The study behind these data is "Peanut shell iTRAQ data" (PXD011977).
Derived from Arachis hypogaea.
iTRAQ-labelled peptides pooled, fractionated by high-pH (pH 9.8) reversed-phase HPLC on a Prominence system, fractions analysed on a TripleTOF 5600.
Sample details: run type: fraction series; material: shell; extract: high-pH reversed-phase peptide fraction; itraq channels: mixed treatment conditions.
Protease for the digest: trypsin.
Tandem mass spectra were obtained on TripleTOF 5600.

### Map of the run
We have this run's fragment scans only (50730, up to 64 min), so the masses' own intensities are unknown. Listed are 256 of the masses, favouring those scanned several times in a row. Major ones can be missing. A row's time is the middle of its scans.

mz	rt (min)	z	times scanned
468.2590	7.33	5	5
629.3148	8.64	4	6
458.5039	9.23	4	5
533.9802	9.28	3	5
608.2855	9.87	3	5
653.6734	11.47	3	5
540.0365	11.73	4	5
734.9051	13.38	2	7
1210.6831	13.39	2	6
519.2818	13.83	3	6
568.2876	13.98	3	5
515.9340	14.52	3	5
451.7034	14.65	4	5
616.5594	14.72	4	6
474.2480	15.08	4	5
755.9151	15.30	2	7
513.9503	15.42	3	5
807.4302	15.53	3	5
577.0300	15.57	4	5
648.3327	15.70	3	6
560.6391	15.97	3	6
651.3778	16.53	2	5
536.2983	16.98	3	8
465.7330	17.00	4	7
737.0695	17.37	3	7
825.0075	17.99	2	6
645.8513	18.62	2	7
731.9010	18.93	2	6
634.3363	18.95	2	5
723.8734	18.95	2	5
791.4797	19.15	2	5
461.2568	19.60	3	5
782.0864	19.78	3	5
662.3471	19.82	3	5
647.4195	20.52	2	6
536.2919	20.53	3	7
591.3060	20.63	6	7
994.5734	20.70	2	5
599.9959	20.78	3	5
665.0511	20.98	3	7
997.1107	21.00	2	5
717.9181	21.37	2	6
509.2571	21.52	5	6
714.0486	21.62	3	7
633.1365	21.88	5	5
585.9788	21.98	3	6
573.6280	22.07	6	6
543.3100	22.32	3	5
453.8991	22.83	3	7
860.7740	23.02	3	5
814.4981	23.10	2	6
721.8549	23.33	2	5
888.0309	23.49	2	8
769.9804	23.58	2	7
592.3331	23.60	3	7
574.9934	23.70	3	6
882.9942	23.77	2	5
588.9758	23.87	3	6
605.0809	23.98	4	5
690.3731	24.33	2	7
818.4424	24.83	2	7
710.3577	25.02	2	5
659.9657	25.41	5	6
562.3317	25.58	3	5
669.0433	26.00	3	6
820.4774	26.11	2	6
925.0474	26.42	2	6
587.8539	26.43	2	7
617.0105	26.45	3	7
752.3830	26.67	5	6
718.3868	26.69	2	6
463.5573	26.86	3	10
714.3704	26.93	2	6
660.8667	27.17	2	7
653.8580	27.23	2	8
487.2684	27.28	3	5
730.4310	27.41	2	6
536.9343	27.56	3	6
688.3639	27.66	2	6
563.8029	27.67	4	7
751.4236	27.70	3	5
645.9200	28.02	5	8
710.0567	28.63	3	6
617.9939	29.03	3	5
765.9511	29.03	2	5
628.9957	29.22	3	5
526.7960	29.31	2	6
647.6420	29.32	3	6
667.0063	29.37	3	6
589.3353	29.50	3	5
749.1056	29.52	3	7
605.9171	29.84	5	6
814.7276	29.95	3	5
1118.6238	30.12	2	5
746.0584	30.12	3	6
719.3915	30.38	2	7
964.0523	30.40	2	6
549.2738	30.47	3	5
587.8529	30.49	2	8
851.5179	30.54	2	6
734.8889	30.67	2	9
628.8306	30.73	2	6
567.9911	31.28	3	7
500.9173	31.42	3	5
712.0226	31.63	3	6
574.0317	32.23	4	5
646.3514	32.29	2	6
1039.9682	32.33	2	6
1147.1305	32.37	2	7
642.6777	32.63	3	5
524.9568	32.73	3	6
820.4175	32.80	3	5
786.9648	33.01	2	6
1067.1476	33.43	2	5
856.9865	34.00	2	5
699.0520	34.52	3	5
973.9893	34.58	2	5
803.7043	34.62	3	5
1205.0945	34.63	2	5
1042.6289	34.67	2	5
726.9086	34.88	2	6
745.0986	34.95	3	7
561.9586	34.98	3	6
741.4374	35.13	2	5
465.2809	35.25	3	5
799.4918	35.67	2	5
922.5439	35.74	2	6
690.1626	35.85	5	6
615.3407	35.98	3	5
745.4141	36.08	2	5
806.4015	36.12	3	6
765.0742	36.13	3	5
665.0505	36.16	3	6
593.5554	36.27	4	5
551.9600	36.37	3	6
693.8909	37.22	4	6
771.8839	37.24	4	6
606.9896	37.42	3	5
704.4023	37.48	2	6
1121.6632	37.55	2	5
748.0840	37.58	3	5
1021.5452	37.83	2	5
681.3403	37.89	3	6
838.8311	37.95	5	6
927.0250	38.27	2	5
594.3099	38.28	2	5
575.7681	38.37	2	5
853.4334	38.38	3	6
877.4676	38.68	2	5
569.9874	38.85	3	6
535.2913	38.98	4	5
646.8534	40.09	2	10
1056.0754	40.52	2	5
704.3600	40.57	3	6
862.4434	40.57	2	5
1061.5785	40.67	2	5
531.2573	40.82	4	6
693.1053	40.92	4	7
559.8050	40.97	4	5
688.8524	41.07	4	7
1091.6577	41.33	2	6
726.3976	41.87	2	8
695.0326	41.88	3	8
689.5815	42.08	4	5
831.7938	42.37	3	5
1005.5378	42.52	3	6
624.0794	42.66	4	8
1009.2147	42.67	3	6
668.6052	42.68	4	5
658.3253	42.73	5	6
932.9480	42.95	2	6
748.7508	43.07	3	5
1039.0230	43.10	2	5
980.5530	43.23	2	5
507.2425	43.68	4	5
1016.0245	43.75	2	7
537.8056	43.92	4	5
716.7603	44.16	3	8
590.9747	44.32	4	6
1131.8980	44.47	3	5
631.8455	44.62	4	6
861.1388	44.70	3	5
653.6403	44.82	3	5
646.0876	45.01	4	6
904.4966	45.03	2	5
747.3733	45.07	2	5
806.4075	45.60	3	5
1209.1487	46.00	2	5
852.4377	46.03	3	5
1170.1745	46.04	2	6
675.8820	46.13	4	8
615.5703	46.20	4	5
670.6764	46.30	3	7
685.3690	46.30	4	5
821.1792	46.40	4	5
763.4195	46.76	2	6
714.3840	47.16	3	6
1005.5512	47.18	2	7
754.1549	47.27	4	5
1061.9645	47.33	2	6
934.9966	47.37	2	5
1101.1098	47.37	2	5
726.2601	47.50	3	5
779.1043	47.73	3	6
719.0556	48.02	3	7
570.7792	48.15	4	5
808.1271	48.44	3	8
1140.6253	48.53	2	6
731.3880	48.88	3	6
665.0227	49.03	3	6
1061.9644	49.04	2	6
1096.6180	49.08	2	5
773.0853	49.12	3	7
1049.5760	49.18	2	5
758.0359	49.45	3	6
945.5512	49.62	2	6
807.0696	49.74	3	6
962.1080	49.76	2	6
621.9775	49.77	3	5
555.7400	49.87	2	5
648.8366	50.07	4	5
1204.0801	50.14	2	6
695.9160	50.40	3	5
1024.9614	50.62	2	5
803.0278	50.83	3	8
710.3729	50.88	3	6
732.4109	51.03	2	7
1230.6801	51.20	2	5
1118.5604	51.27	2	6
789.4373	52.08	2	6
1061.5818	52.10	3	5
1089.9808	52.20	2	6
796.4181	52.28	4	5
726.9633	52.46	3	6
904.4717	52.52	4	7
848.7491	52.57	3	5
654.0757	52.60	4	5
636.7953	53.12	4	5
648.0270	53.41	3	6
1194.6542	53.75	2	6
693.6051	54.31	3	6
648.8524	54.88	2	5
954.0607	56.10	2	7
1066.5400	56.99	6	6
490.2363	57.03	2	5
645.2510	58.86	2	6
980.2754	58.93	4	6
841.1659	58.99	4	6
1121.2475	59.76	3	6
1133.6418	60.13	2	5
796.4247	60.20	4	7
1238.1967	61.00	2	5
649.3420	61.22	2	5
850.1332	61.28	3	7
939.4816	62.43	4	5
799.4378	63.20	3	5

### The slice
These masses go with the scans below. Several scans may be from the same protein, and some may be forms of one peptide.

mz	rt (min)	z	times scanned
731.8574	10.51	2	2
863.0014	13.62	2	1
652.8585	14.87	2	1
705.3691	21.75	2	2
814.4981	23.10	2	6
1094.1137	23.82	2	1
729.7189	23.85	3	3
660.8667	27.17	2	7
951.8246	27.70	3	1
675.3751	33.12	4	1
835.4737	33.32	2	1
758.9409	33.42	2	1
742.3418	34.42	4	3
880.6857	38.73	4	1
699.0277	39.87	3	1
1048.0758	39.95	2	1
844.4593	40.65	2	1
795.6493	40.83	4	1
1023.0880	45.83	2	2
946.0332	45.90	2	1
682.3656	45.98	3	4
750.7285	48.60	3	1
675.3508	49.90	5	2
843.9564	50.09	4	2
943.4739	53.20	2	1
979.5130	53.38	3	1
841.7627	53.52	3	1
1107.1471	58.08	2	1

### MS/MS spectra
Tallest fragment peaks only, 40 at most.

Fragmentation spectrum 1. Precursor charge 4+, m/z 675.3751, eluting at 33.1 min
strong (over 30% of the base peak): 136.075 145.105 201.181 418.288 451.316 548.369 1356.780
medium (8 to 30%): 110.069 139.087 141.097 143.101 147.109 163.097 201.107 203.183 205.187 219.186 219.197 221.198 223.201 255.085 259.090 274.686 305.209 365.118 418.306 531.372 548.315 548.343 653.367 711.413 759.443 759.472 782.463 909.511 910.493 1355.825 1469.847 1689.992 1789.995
Putative peptide: [iTRAQ8plex]-LIDK[iTRAQ8plex]YDLYGQVAYPK[iTRAQ8plex]
Probability: 0.95
Source protein: Sucrose-phosphate synthase (Ahy_A01g001265, A0A445EMT6)
Annotation: 136.08 Imm-Y, 274.69 y2(2+), 305.21 whole tag, 418.29 b1, 451.32 y1, 531.37 b2, 548.37 y2, 782.46 y4, 909.51 b10(2+), 1356.78 b6, 1469.85 b7

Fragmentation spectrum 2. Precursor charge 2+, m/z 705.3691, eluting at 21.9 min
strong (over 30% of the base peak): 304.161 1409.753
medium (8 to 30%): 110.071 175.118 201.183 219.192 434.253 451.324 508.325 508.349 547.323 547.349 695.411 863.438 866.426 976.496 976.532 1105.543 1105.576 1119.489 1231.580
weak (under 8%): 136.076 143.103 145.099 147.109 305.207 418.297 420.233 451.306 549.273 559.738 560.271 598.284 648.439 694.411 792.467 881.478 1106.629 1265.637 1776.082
Putative peptide: [iTRAQ8plex]-ELTFPVDER
Probability: 0.98
Source protein: Protein argonaute (Ahy_A05g022602, A0A445D151)
Annotation: 175.12 y1, 304.16 y2, 434.25 b1, 547.35 b2, 598.28 y5-17, 863.44 y7, 976.50 y8, 1409.75 prec

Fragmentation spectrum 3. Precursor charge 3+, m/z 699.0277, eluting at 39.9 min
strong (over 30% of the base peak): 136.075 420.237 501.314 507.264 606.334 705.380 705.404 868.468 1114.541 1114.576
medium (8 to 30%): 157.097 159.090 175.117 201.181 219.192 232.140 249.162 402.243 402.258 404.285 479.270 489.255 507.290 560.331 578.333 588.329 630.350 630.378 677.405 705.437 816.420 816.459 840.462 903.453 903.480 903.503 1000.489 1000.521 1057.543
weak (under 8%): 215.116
Putative peptide: [iTRAQ8plex]-DSVVYLGGPSWEVGLGR
Probability: 0.99
Source protein: Peroxidase (Ahy_B07g088109, A0A444YDQ8)
Annotation: 136.08 Imm-Y, 157.10 int. VG, 159.09 Imm-W, 175.12 y1, 215.12 y2-17, 232.14 y2, 402.24 y4, 420.24 b1, 479.27 a2, 489.26 b2-18, 501.31 y5, 507.26 b2, 578.33 a3, 588.33 b3-18, 606.33 b3, 630.35 y6, 705.40 b4, 816.42 y7, 868.47 b5, 903.48 y8, 1000.52 y9, 1057.54 y10, 1114.58 y11

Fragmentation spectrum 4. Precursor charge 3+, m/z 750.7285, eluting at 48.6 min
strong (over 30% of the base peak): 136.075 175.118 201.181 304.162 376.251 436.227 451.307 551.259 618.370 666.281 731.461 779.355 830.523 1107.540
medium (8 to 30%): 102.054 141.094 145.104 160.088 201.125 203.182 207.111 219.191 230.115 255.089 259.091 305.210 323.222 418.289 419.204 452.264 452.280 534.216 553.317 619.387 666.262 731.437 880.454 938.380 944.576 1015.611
Putative peptide: [iTRAQ8plex]-ALELVNAGATNLIN[Deamidated]DGGFR
Probability: 0.99
Source protein: GDSL esterase/lipase (Ahy_A06g027294, A0A445CN60)
Annotation: 102.05 Imm-E, 175.12 y1, 230.12 int. GAT, 305.21 whole tag, 376.25 b1, 419.20 y4-17, 436.23 y4, 551.26 y5, 618.37 b3, 666.28 y6, 731.46 b4, 779.36 y7, 830.52 b5, 944.58 b6, 1015.61 b7, 1107.54 y10

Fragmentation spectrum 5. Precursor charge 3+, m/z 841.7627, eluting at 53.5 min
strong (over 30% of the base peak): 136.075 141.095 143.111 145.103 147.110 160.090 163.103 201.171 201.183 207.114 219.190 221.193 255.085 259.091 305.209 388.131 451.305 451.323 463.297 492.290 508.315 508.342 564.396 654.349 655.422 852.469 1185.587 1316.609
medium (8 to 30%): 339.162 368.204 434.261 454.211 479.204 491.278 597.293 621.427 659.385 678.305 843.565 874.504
Putative peptide: [iTRAQ8plex]-WYPTFADMLETENLGK[iTRAQ8plex]
Probability: 0.85
Source protein: ASCH domain-containing protein (Ahy_B08g094322, A0A444Y8U0)
Annotation: 136.08 Imm-Y, 451.32 y1, 463.30 a1, 508.34 y2, 621.43 y3, 654.35 b2, 852.47 b4, 1185.59 b7, 1316.61 b8

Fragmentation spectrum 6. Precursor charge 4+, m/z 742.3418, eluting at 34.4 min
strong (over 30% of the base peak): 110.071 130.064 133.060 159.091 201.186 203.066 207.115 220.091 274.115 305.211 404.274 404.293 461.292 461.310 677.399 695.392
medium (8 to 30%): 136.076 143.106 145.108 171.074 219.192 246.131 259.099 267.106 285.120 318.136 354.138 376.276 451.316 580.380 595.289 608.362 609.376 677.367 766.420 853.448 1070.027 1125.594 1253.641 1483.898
Putative peptide: [iTRAQ8plex]-VGFSASSGQQYQSHELQSWSFTSN
Probability: 0.90
Source protein: Legume lectin domain-containing protein (Ahy_A09g041438, A0A445BCR7)
Annotation: 110.07 Imm-H, 133.06 y1, 136.08 Imm-Y, 159.09 Imm-W, 203.07 y2-17, 220.09 y2, 267.11 int. HE, 274.12 int. SW, 305.21 whole tag, 354.14 int. SHE, 404.27 b1, 461.31 b2, 580.38 a3, 608.36 b3, 677.40 b4-18, 695.39 b4, 1070.03 b17(2+), 1125.59 b9, 1253.64 b10

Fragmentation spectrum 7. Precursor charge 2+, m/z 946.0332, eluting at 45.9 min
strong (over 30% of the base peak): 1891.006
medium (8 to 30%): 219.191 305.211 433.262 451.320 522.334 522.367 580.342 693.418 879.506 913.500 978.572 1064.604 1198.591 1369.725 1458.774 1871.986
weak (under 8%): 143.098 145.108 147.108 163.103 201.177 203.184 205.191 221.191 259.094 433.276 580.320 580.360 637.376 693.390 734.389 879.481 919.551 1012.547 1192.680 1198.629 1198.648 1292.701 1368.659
Putative peptide: [iTRAQ8plex]-QFIWVFEDAK[iTRAQ8plex]
Probability: 0.99
Source protein: Glucose-1-phosphate adenylyltransferase (Ahy_A07g034486, A0A445CBZ6)
Annotation: 305.21 whole tag, 433.28 b1, 451.32 y1, 580.34 b2, 637.38 y3, 693.42 b3, 879.51 b4, 913.50 y5, 978.57 b5, 1012.55 y6, 1198.65 y7, 1369.73 b8, 1458.77 y9

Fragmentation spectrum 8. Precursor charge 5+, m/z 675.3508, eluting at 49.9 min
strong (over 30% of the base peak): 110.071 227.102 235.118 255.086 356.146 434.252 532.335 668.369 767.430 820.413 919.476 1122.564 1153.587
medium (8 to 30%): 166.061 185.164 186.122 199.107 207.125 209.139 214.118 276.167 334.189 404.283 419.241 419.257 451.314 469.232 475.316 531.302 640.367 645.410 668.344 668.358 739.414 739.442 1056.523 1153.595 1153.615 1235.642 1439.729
Putative peptide: [iTRAQ8plex]-EPHVPEELFGLENVVLLPHVGSATVETR
Probability: 0.90
Source protein: glyoxylate reductase (NADP(+)) (Ahy_B09g094879, A0A444XCB6)
Annotation: 110.07 Imm-H, 186.12 int. NV-28, 199.11 int. PE-28, 214.12 int. NV, 227.10 int. PE, 235.12 int. PH, 276.17 y2, 434.25 b1, 531.30 b2, 640.37 a3, 668.37 b3, 767.43 b4, 820.41 y8, 919.48 y9, 1056.52 y10, 1122.56 b7, 1153.60 y11, 1235.64 b8, 1439.73 b10

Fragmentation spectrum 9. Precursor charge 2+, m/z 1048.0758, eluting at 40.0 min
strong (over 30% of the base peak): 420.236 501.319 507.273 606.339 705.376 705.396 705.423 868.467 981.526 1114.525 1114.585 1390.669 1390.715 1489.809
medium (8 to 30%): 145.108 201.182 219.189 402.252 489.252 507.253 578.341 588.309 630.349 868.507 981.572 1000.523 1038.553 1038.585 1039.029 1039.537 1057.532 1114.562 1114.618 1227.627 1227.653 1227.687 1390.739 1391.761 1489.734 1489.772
The same neutral mass as scan 3, at another charge and at about the same time. The peaks in common include that scan's b4, b5, y4, y5, y6, y9, y10 and y11.
Putative peptide: [iTRAQ8plex]-DSVVYLGGPSWEVGLGR
Probability: 0.99
Source protein: Peroxidase (Ahy_B07g088109, A0A444YDQ8)
Annotation: 402.25 y4, 420.24 b1, 489.25 b2-18, 501.32 y5, 507.27 b2, 578.34 a3, 606.34 b3, 630.35 y6, 705.40 b4, 868.47 b5, 981.57 b6, 1000.52 y9, 1038.59 b7, 1039.54 prec-17(2+), 1057.53 y10, 1114.56 y11, 1227.65 y12, 1390.72 y13, 1489.77 y14

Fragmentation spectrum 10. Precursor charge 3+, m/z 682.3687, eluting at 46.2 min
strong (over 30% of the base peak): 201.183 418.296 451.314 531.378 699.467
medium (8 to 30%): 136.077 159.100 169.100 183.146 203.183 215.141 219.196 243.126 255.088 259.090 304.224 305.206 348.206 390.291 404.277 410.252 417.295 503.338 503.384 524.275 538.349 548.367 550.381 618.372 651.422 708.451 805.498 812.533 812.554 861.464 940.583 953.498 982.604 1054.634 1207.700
Putative peptide: [iTRAQ8plex]-ALENEMAPILVVATNR
Probability: 0.60
Source protein: RuvB-like helicase (Ahy_B07g088865, A0A444YFM1), if the peptide is right
Annotation: 618.37 b3, 861.46 b5, 982.60 y9

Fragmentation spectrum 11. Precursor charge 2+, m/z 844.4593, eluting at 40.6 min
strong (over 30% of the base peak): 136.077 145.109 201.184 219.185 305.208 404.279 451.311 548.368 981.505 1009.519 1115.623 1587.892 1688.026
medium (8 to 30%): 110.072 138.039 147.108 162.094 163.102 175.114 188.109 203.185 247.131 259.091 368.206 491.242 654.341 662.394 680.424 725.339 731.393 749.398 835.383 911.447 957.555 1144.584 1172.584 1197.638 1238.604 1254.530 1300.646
Putative peptide: unassigned

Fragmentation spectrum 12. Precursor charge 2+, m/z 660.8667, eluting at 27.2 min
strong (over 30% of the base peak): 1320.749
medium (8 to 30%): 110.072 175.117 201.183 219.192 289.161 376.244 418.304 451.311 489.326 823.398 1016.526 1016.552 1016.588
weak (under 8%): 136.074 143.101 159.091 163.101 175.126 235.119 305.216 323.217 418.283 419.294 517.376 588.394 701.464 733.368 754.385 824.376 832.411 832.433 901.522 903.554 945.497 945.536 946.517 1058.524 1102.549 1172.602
Putative peptide: [iTRAQ8plex]-ALVLAMENR
Probability: 0.99
Source protein: MI domain-containing protein (Ahy_A01g002504, A0A445EQU9)
Annotation: 175.12 y1, 289.16 y2, 376.24 b1, 489.33 b2, 588.39 b3, 733.37 y6, 832.43 y7, 903.55 b6, 945.54 y8, 1320.75 prec

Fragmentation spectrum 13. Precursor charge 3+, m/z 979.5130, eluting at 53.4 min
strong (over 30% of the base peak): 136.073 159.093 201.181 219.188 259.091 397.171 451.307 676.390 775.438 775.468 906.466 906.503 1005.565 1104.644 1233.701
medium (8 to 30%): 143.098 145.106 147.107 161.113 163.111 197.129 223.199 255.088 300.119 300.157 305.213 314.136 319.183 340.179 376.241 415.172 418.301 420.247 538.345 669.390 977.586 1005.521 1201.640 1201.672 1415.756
Putative peptide: [iTRAQ8plex]-LNSGVMVVEPSETLFNDMMSK[iTRAQ8plex]
Probability: 0.90
Source protein: Hexosyltransferase (Ahy_B06g081249, A0A444YKI3)
Annotation: 305.21 whole tag, 314.14 int. EPS, 418.30 b1, 538.35 y2, 669.39 y3, 676.39 b4, 775.47 b5, 906.50 b6, 1005.57 b7, 1104.64 b8, 1233.70 b9

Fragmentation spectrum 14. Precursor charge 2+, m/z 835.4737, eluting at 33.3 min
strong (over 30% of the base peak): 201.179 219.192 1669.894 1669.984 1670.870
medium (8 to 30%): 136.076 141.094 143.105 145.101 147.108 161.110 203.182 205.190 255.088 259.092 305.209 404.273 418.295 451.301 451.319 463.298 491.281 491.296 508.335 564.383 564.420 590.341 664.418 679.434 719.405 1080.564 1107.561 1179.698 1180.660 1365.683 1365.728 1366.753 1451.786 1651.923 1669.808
Putative peptide: [iTRAQ8plex]-WVGGTWDLK[iTRAQ8plex]
Probability: 0.90
Source protein: Lil3 protein (Ahy_A01g003006, A0A445ES00)
Annotation: 451.32 y1, 463.30 a1, 491.30 b1, 590.34 y8(2+), 679.43 y3

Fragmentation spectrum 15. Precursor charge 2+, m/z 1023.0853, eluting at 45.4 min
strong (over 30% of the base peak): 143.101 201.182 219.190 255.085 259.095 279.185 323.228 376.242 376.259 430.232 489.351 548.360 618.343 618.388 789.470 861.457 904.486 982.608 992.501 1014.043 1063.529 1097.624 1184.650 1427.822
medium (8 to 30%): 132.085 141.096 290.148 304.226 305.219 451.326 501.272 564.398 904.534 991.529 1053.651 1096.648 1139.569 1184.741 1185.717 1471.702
Putative peptide: [iTRAQ8plex]-ALENEMAPILVVATNR
Probability: 0.90
Source protein: RuvB-like helicase (Ahy_B07g088865, A0A444YFM1)
Annotation: 376.24 b1, 618.39 b3, 861.46 b5, 982.61 y9, 992.50 b6, 1053.65 y10, 1063.53 b7

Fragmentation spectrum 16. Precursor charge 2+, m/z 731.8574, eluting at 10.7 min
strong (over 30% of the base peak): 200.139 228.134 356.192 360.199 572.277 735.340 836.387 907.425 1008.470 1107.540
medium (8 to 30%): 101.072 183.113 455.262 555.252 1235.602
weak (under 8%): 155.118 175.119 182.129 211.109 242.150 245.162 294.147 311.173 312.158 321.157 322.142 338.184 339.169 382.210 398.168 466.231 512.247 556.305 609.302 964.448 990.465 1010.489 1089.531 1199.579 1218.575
Putative peptide: NLQVTATYPDGQR
Probability: 0.99
Source protein: Legume lectin domain-containing protein (Ahy_A09g041438, A0A445BCR7)
Annotation: 101.07 Imm-Q, 175.12 y1, 200.14 a2, 211.11 b2-17, 228.13 b2, 242.15 int. LQ, 338.18 b3-18, 339.17 b3-17, 356.19 b3, 360.20 y3, 398.17 int. PDGQ, 455.26 b4, 555.25 y5-17, 556.31 b5, 572.28 y5, 609.30 y11-18(2+), 735.34 y6, 836.39 y7, 907.43 y8, 990.47 y9-18, 1008.47 y9, 1089.53 y10-18, 1107.54 y10, 1218.58 y11-17, 1235.60 y11

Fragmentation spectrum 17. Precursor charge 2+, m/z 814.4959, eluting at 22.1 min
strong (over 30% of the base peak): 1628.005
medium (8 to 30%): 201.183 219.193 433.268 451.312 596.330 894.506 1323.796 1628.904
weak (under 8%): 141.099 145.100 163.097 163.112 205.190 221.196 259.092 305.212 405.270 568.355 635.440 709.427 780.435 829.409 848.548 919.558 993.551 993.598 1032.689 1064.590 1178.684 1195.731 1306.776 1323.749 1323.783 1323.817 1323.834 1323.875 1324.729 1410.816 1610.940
Putative peptide: [iTRAQ8plex]-QYLANVALK[iTRAQ8plex]
Probability: 0.99
Source protein: Protein argonaute (Ahy_A05g022602, A0A445D151)
Annotation: 305.21 whole tag, 405.27 a1, 433.27 b1, 451.31 y1, 596.33 b2, 635.44 y3, 709.43 b3, 848.55 y5, 894.51 b5, 993.55 b6, 1032.69 y7, 1064.59 b7, 1195.73 y8

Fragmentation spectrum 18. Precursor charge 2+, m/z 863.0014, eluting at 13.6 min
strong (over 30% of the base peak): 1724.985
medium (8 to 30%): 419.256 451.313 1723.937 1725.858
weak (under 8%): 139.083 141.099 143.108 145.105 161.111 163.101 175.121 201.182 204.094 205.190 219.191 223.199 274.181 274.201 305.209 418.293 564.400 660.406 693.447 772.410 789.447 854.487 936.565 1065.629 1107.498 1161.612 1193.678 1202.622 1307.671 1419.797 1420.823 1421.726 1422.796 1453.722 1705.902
Putative peptide: [iTRAQ8plex]-NLQEGSVELK[iTRAQ8plex]
Probability: 0.99
Source protein: HpcH/HpaI aldolase/citrate lyase domain-containing protein (Ahy_B04g069020, A0A444ZBE2)
Annotation: 419.26 b1, 451.31 y1, 564.40 y2, 660.41 b3, 693.45 y3, 772.41 b4-17, 789.45 b4, 854.49 prec-17(2+), 936.57 y6, 1065.63 y7, 1161.61 b8, 1193.68 y8

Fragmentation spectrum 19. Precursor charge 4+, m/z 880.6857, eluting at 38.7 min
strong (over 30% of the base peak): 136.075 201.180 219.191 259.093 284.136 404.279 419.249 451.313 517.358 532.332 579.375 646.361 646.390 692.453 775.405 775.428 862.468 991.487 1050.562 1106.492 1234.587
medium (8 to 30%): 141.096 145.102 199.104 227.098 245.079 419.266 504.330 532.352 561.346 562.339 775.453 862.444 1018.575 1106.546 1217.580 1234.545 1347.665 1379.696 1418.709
Putative peptide: [iTRAQ8plex]-NLNESEDQLAYEGPEFTDLDENLQK[iTRAQ8plex]
Probability: 0.99
Source protein: a variant or close relative of Mitochondrial glycoprotein (Ahy_A04g019605, A0A445DGA7)
Annotation: 136.08 Imm-Y, 419.25 b1, 451.31 y1, 532.33 b2, 562.34 y2-17, 579.38 y2, 646.39 b3, 692.45 y3, 775.43 b4, 862.47 b5, 991.49 b6, 1050.56 y6, 1106.55 b7, 1217.58 b8-17, 1234.59 b8, 1347.67 b9, 1418.71 b10

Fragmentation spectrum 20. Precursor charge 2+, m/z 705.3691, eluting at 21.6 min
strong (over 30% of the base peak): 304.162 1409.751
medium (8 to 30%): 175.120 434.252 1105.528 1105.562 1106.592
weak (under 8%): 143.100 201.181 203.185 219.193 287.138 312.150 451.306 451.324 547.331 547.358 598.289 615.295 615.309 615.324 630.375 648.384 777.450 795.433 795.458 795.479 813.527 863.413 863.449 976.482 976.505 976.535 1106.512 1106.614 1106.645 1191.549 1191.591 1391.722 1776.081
The same precursor as scan 2 and at about the same time. Shared peaks include scan 2's b1, y1, y2 and y8.
Putative peptide: [iTRAQ8plex]-ELTFPVDER
Probability: 0.99
Source protein: Protein argonaute (Ahy_A05g022602, A0A445D151)
Annotation: 175.12 y1, 287.14 y2-17, 304.16 y2, 434.25 b1, 547.33 b2, 598.29 y5-17, 615.31 y5, 630.38 b3-18, 648.38 b3, 777.45 b4-18, 795.46 b4, 863.41 y7, 976.51 y8, 1106.61 b7, 1409.75 prec

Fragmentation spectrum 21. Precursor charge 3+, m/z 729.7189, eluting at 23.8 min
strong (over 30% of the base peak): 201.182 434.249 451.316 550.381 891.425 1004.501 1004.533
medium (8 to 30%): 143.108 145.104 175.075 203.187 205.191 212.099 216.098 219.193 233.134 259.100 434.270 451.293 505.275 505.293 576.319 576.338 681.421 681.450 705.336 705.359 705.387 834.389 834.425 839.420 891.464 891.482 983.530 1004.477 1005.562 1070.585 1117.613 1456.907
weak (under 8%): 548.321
Putative peptide: [iTRAQ8plex]-EAAEEGLISSSQMVK[iTRAQ8plex]
Probability: 0.99
Source protein: MI domain-containing protein (Ahy_A01g002504, A0A445EQU9)
Annotation: 216.10 int. SQ, 434.25 b1, 451.32 y1, 505.29 b2, 550.38 y2, 576.34 b3, 681.42 y3, 705.36 b4, 834.43 b5, 891.43 b6, 983.53 y6, 1004.53 b7, 1070.59 y7, 1117.61 b8

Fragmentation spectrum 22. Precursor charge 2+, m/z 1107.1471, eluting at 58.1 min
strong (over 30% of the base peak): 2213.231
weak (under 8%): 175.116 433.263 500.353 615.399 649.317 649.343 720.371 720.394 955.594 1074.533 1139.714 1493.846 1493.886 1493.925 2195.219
Putative peptide: [iTRAQ8plex]-QTDAPQEALQVLDIVLR
Probability: 0.90
Source protein: Protein argonaute (Ahy_A05g022602, A0A445D151)
Annotation: 175.12 y1, 433.26 b1, 500.35 y4, 649.34 b3, 720.39 b4, 955.59 y8, 1074.53 b7, 1139.71 y10, 1493.89 y13, 2213.23 prec

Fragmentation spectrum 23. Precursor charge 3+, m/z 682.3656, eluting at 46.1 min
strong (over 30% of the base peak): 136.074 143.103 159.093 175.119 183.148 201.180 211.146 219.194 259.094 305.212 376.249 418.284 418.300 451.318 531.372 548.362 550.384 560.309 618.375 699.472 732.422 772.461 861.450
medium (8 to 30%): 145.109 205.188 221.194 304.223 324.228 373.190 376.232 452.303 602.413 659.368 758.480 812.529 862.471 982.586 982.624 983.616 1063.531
Same neutral mass as scan 15, in a different charge state. Shared peaks include scan 15's b1, b3, b5, b7 and y9.
Putative peptide: [iTRAQ8plex]-ALENEMAPILVVATNR
Probability: 0.99
Source protein: RuvB-like helicase (Ahy_B07g088865, A0A444YFM1)
Annotation: 175.12 y1, 305.21 whole tag, 324.23 int. PIL, 373.19 y3-17, 376.25 b1, 560.31 y5, 618.38 b3, 659.37 y6, 732.42 b4, 772.46 y7, 861.45 b5, 982.59 y9, 1063.53 b7

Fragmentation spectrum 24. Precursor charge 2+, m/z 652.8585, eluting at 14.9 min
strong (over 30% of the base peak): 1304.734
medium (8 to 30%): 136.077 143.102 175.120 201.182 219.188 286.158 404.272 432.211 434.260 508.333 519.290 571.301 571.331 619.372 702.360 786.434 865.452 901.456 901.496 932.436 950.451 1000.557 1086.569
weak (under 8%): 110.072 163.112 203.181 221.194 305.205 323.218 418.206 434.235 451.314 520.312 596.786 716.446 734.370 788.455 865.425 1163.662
Putative peptide: [iTRAQ8plex]-VDAVVVGADR
Probability: 0.90
Source protein: Methylthioribose-1-phosphate isomerase (Ahy_A08g040718, A0A445C039)
Annotation: 175.12 y1, 418.21 y4, 786.43 y8, 901.46 y9

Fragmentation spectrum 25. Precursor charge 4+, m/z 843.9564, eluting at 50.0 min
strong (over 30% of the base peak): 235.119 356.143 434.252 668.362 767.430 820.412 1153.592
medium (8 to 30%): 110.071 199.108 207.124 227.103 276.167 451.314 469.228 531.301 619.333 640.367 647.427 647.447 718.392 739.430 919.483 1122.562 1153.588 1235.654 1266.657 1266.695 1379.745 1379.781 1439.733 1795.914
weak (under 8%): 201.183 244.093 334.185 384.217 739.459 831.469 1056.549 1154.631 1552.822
Same neutral mass as scan 8, in a different charge state and at about the same time. Recurring here: scan 8's b4, b7, b8, b10, y2, y8, y9 and y11.
Putative peptide: [iTRAQ8plex]-EPHVPEELFGLENVVLLPHVGSATVETR
Probability: 0.99
Source protein: glyoxylate reductase (NADP(+)) (Ahy_B09g094879, A0A444XCB6)
Annotation: 110.07 Imm-H, 199.11 int. PE-28, 207.12 int. PH-28, 227.10 int. PE, 235.12 int. PH, 244.09 int. EN, 276.17 y2, 334.19 int. PHV, 356.14 int. PEE, 384.22 b4(2+), 434.25 b1, 469.23 int. PEEL, 531.30 b2, 640.37 a3, 668.36 b3, 767.43 b4, 820.41 y8, 919.48 y9, 1056.55 y10, 1122.56 b7, 1153.59 y11, 1235.65 b8, 1266.70 y12, 1379.78 y13, 1439.73 b10, 1552.82 b11, 1795.91 b13

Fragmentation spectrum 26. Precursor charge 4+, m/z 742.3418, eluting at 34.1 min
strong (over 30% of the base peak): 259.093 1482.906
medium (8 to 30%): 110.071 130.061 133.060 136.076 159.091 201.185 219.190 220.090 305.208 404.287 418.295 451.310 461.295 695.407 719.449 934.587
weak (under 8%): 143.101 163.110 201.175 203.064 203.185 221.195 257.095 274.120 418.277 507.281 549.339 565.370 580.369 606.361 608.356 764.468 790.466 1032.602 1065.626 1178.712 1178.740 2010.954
Same precursor as scan 6 and at about the same time. Shared peaks include scan 6's b3, b4, y1 and y2.
Putative peptide: [iTRAQ8plex]-VGFSASSGQQYQSHELQSWSFTSN
Probability: 0.90
Source protein: Legume lectin domain-containing protein (Ahy_A09g041438, A0A445BCR7)
Annotation: 110.07 Imm-H, 133.06 y1, 136.08 Imm-Y, 159.09 Imm-W, 203.06 y2-17, 220.09 y2, 305.21 whole tag, 404.29 b1, 461.30 b2, 580.37 a3, 608.36 b3, 695.41 b4, 2010.95 b16

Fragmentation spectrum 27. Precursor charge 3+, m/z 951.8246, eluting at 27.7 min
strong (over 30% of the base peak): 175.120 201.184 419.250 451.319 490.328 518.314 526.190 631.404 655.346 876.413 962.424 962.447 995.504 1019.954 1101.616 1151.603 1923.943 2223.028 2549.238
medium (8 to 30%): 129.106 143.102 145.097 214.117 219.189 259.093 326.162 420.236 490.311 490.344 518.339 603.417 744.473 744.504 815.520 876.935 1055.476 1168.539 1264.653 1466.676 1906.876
Putative peptide: [iTRAQ8plex]-NVIIAN[Deamidated]GDGVEEADRPNEGFYIR
Probability: 0.75
Next best: [iTRAQ8plex]-NVIIANGDGVEEADRPNEGFYIR picked at isotope +1, probability 0.10
The 1 Da shift has two readings: isotope or deamidation.
Source protein: Glucose-1-phosphate adenylyltransferase (Ahy_A07g034486, A0A445CBZ6)
Annotation, taking the likeliest candidate: 175.12 y1, 259.09 int. EE, 419.25 b1, 490.33 a2, 518.31 b2, 603.42 a3, 631.40 b3, 655.35 y5, 744.50 b4, 815.52 b5, 876.41 y15(2+), 962.45 y17(2+), 995.50 y8, 1019.95 y18(2+), 1055.48 y19(2+), 1151.60 y9, 1168.54 y21(2+), 1466.68 y12, 1906.88 y17-17, 2223.03 y20, 2549.24 b21-17

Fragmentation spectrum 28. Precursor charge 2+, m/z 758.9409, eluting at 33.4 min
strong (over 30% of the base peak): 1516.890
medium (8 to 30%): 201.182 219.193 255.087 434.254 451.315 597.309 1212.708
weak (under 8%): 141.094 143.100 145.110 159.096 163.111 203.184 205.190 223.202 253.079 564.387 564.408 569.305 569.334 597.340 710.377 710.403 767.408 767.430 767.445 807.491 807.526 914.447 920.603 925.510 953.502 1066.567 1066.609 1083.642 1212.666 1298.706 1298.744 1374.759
Putative peptide: [iTRAQ8plex]-EYLGWLK[iTRAQ8plex]
Probability: 0.99
Source protein: Mitochondrial glycoprotein (Ahy_A04g019605, A0A445DGA7)
Annotation: 434.25 b1, 451.32 y1, 564.41 y2, 569.33 a2, 597.31 b2, 710.40 b3, 767.43 b4, 807.49 y4, 920.60 y5, 925.51 a5, 953.50 b5, 1066.57 b6, 1066.61 y6-17, 1083.64 y6, 1516.89 prec

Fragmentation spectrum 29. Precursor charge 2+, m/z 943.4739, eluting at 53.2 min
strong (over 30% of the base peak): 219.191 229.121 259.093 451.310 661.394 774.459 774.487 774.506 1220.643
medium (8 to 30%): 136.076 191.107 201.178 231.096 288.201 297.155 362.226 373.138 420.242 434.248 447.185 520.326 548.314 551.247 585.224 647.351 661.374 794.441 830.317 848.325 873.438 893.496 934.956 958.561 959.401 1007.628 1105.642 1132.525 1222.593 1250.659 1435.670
Putative peptide: [iTRAQ8plex]-GWLLPSFDSC[Carbamidomethyl]ATEV
Probability: 0.90
Source protein: MI domain-containing protein (Ahy_A01g002504, A0A445EQU9)
Annotation: 229.12 y2-18, 447.19 int. PSFD, 520.33 a2, 548.31 b2, 661.39 b3, 774.49 b4, 934.96 prec-17(2+), 958.56 b6, 1105.64 b7, 1220.64 b8

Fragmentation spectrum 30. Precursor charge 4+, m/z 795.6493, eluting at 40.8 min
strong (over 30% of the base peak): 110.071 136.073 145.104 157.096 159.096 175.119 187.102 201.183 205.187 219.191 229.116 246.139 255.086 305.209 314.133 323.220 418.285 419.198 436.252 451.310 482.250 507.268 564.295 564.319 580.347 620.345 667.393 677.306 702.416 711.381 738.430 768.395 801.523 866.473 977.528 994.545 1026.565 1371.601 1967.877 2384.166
Putative peptide: [iTRAQ8plex]-MAGFGSTDGSSSVAAQAASVVQQASEK[iTRAQ8plex]
Probability: 0.90
Source protein: J domain-containing protein (Ahy_A08g038055, A0A445BSS0)
Annotation: 436.25 b1, 451.31 y1, 564.32 b3, 667.39 y3, 711.38 b4, 738.43 y4, 768.40 b5, 866.47 y5, 977.53 y6-17, 994.55 y6, 1026.57 y18(2+), 1371.60 b12-18

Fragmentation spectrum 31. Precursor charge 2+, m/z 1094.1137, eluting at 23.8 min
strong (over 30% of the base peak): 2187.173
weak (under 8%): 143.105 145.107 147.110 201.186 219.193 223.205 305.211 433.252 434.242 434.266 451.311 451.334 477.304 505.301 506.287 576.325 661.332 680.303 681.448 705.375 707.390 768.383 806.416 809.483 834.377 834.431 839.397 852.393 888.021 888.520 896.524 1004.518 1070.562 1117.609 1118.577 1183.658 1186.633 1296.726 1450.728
The same neutral mass as scan 21, in a different charge state and at about the same time. Shared peaks include that scan's b2, b3, b4, b5, b7, b8, y1 and y7.
Putative peptide: [iTRAQ8plex]-EAAEEGLISSSQMVK[iTRAQ8plex]
Probability: 0.99
Source protein: MI domain-containing protein (Ahy_A01g002504, A0A445EQU9)
Annotation: 305.21 whole tag, 451.31 y1, 477.30 a2, 505.30 b2, 576.33 b3, 705.38 b4, 806.42 a5, 809.48 y4, 834.43 b5, 896.52 y5, 1004.52 b7, 1070.56 y7, 1117.61 b8, 1183.66 y8, 1186.63 b9-18, 1296.73 y9, 2187.17 prec

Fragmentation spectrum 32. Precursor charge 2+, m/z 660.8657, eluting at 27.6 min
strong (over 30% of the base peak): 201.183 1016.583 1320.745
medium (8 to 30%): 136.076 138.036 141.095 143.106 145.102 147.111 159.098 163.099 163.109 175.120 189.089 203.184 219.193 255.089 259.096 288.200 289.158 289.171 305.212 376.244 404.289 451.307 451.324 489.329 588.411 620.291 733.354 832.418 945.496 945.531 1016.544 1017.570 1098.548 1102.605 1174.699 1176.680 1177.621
The same precursor as scan 12 and at about the same time. Recurring here: that scan's b1, b2, y1, y2, y6, y7 and y8.
Putative peptide: [iTRAQ8plex]-ALVLAMENR
Probability: 0.99
Source protein: MI domain-containing protein (Ahy_A01g002504, A0A445EQU9)
Annotation: 175.12 y1, 289.16 y2, 305.21 whole tag, 376.24 b1, 489.33 b2, 588.41 b3, 620.29 y5, 733.35 y6, 832.42 y7, 945.53 y8, 1320.75 prec

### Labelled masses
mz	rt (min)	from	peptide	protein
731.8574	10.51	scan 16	NLQVTATYPDGQR	Legume lectin domain-containing protein (A0A445BCR7)
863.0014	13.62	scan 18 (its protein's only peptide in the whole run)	[iTRAQ8plex]-NLQEGSVELK[iTRAQ8plex]	HpcH/HpaI aldolase/citrate lyase domain-containing protein (A0A444ZBE2) (rests on one peptide)
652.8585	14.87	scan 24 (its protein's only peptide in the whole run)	[iTRAQ8plex]-VDAVVVGADR	Methylthioribose-1-phosphate isomerase (A0A445C039) (rests on one peptide)
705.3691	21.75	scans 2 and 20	[iTRAQ8plex]-ELTFPVDER	Protein argonaute (A0A445D151)
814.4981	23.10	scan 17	[iTRAQ8plex]-QYLANVALK[iTRAQ8plex]	Protein argonaute (A0A445D151)
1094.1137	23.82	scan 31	[iTRAQ8plex]-EAAEEGLISSSQMVK[iTRAQ8plex]	MI domain-containing protein (A0A445EQU9)
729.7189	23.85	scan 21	[iTRAQ8plex]-EAAEEGLISSSQMVK[iTRAQ8plex]	MI domain-containing protein (A0A445EQU9)
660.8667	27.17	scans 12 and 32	[iTRAQ8plex]-ALVLAMENR	MI domain-containing protein (A0A445EQU9)
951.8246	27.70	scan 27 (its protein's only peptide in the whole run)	[iTRAQ8plex]-NVIIAN[Deamidated]GDGVEEADRPNEGFYIR (uncertain)	Glucose-1-phosphate adenylyltransferase (A0A445CBZ6) (rests on one peptide)
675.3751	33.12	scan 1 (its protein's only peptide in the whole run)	[iTRAQ8plex]-LIDK[iTRAQ8plex]YDLYGQVAYPK[iTRAQ8plex]	Sucrose-phosphate synthase (A0A445EMT6) (rests on one peptide)
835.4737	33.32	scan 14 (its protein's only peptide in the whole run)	[iTRAQ8plex]-WVGGTWDLK[iTRAQ8plex]	Lil3 protein (A0A445ES00) (rests on one peptide)
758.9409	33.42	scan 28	[iTRAQ8plex]-EYLGWLK[iTRAQ8plex]	Mitochondrial glycoprotein (A0A445DGA7)
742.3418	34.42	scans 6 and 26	[iTRAQ8plex]-VGFSASSGQQYQSHELQSWSFTSN	Legume lectin domain-containing protein (A0A445BCR7)
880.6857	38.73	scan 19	[iTRAQ8plex]-NLNESEDQLAYEGPEFTDLDENLQK[iTRAQ8plex]	a variant or close relative of Mitochondrial glycoprotein (A0A445DGA7)
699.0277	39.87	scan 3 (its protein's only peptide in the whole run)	[iTRAQ8plex]-DSVVYLGGPSWEVGLGR	Peroxidase (A0A444YDQ8) (rests on one peptide)
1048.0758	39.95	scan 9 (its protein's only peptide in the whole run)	[iTRAQ8plex]-DSVVYLGGPSWEVGLGR	Peroxidase (A0A444YDQ8) (rests on one peptide)
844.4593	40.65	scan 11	not assigned	-
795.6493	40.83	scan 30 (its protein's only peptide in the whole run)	[iTRAQ8plex]-MAGFGSTDGSSSVAAQAASVVQQASEK[iTRAQ8plex]	J domain-containing protein (A0A445BSS0) (rests on one peptide)
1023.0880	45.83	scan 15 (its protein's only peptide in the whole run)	[iTRAQ8plex]-ALENEMAPILVVATNR	RuvB-like helicase (A0A444YFM1) (rests on one peptide)
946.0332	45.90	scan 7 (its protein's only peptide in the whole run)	[iTRAQ8plex]-QFIWVFEDAK[iTRAQ8plex]	Glucose-1-phosphate adenylyltransferase (A0A445CBZ6) (rests on one peptide)
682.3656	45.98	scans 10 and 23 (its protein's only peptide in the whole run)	[iTRAQ8plex]-ALENEMAPILVVATNR	RuvB-like helicase (A0A444YFM1) (rests on one peptide)
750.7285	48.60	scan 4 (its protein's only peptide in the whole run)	[iTRAQ8plex]-ALELVNAGATNLIN[Deamidated]DGGFR	GDSL esterase/lipase (A0A445CN60) (rests on one peptide)
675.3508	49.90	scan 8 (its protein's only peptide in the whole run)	[iTRAQ8plex]-EPHVPEELFGLENVVLLPHVGSATVETR	glyoxylate reductase (NADP(+)) (A0A444XCB6) (rests on one peptide)
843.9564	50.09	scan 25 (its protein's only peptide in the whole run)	[iTRAQ8plex]-EPHVPEELFGLENVVLLPHVGSATVETR	glyoxylate reductase (NADP(+)) (A0A444XCB6) (rests on one peptide)
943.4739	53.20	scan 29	[iTRAQ8plex]-GWLLPSFDSC[Carbamidomethyl]ATEV	MI domain-containing protein (A0A445EQU9)
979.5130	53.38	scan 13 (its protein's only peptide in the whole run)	[iTRAQ8plex]-LNSGVMVVEPSETLFNDMMSK[iTRAQ8plex]	Hexosyltransferase (A0A444YKI3) (rests on one peptide)
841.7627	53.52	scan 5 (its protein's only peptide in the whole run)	[iTRAQ8plex]-WYPTFADMLETENLGK[iTRAQ8plex]	ASCH domain-containing protein (A0A444Y8U0) (rests on one peptide)
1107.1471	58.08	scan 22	[iTRAQ8plex]-QTDAPQEALQVLDIVLR	Protein argonaute (A0A445D151)

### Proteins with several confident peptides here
- Scans 2, 17, 20 and 22: 3 peptides of Protein argonaute (Ahy_A05g022602, A0A445D151). These scans cover residues 320-336, 457-465 and 727-735 of its 1057 residues.
- Scans 6, 16 and 26: 2 peptides of Legume lectin domain-containing protein (Ahy_A09g041438, A0A445BCR7). These scans cover residues 211-223 and 242-265 of its 281 residues.
- Scans 7 and 27: 2 peptides of Glucose-1-phosphate adenylyltransferase (Ahy_A07g034486, A0A445CBZ6). These scans cover residues 193-202 and 479-501 of its 519 residues.
- Scans 12, 21, 29, 31 and 32: 3 peptides of MI domain-containing protein (Ahy_A01g002504, A0A445EQU9). These scans cover residues 329-337, 349-363 and 692-705 of its 705 residues.
- Scans 19 and 28: 2 peptides of Mitochondrial glycoprotein (Ahy_A04g019605, A0A445DGA7) or of its close relatives.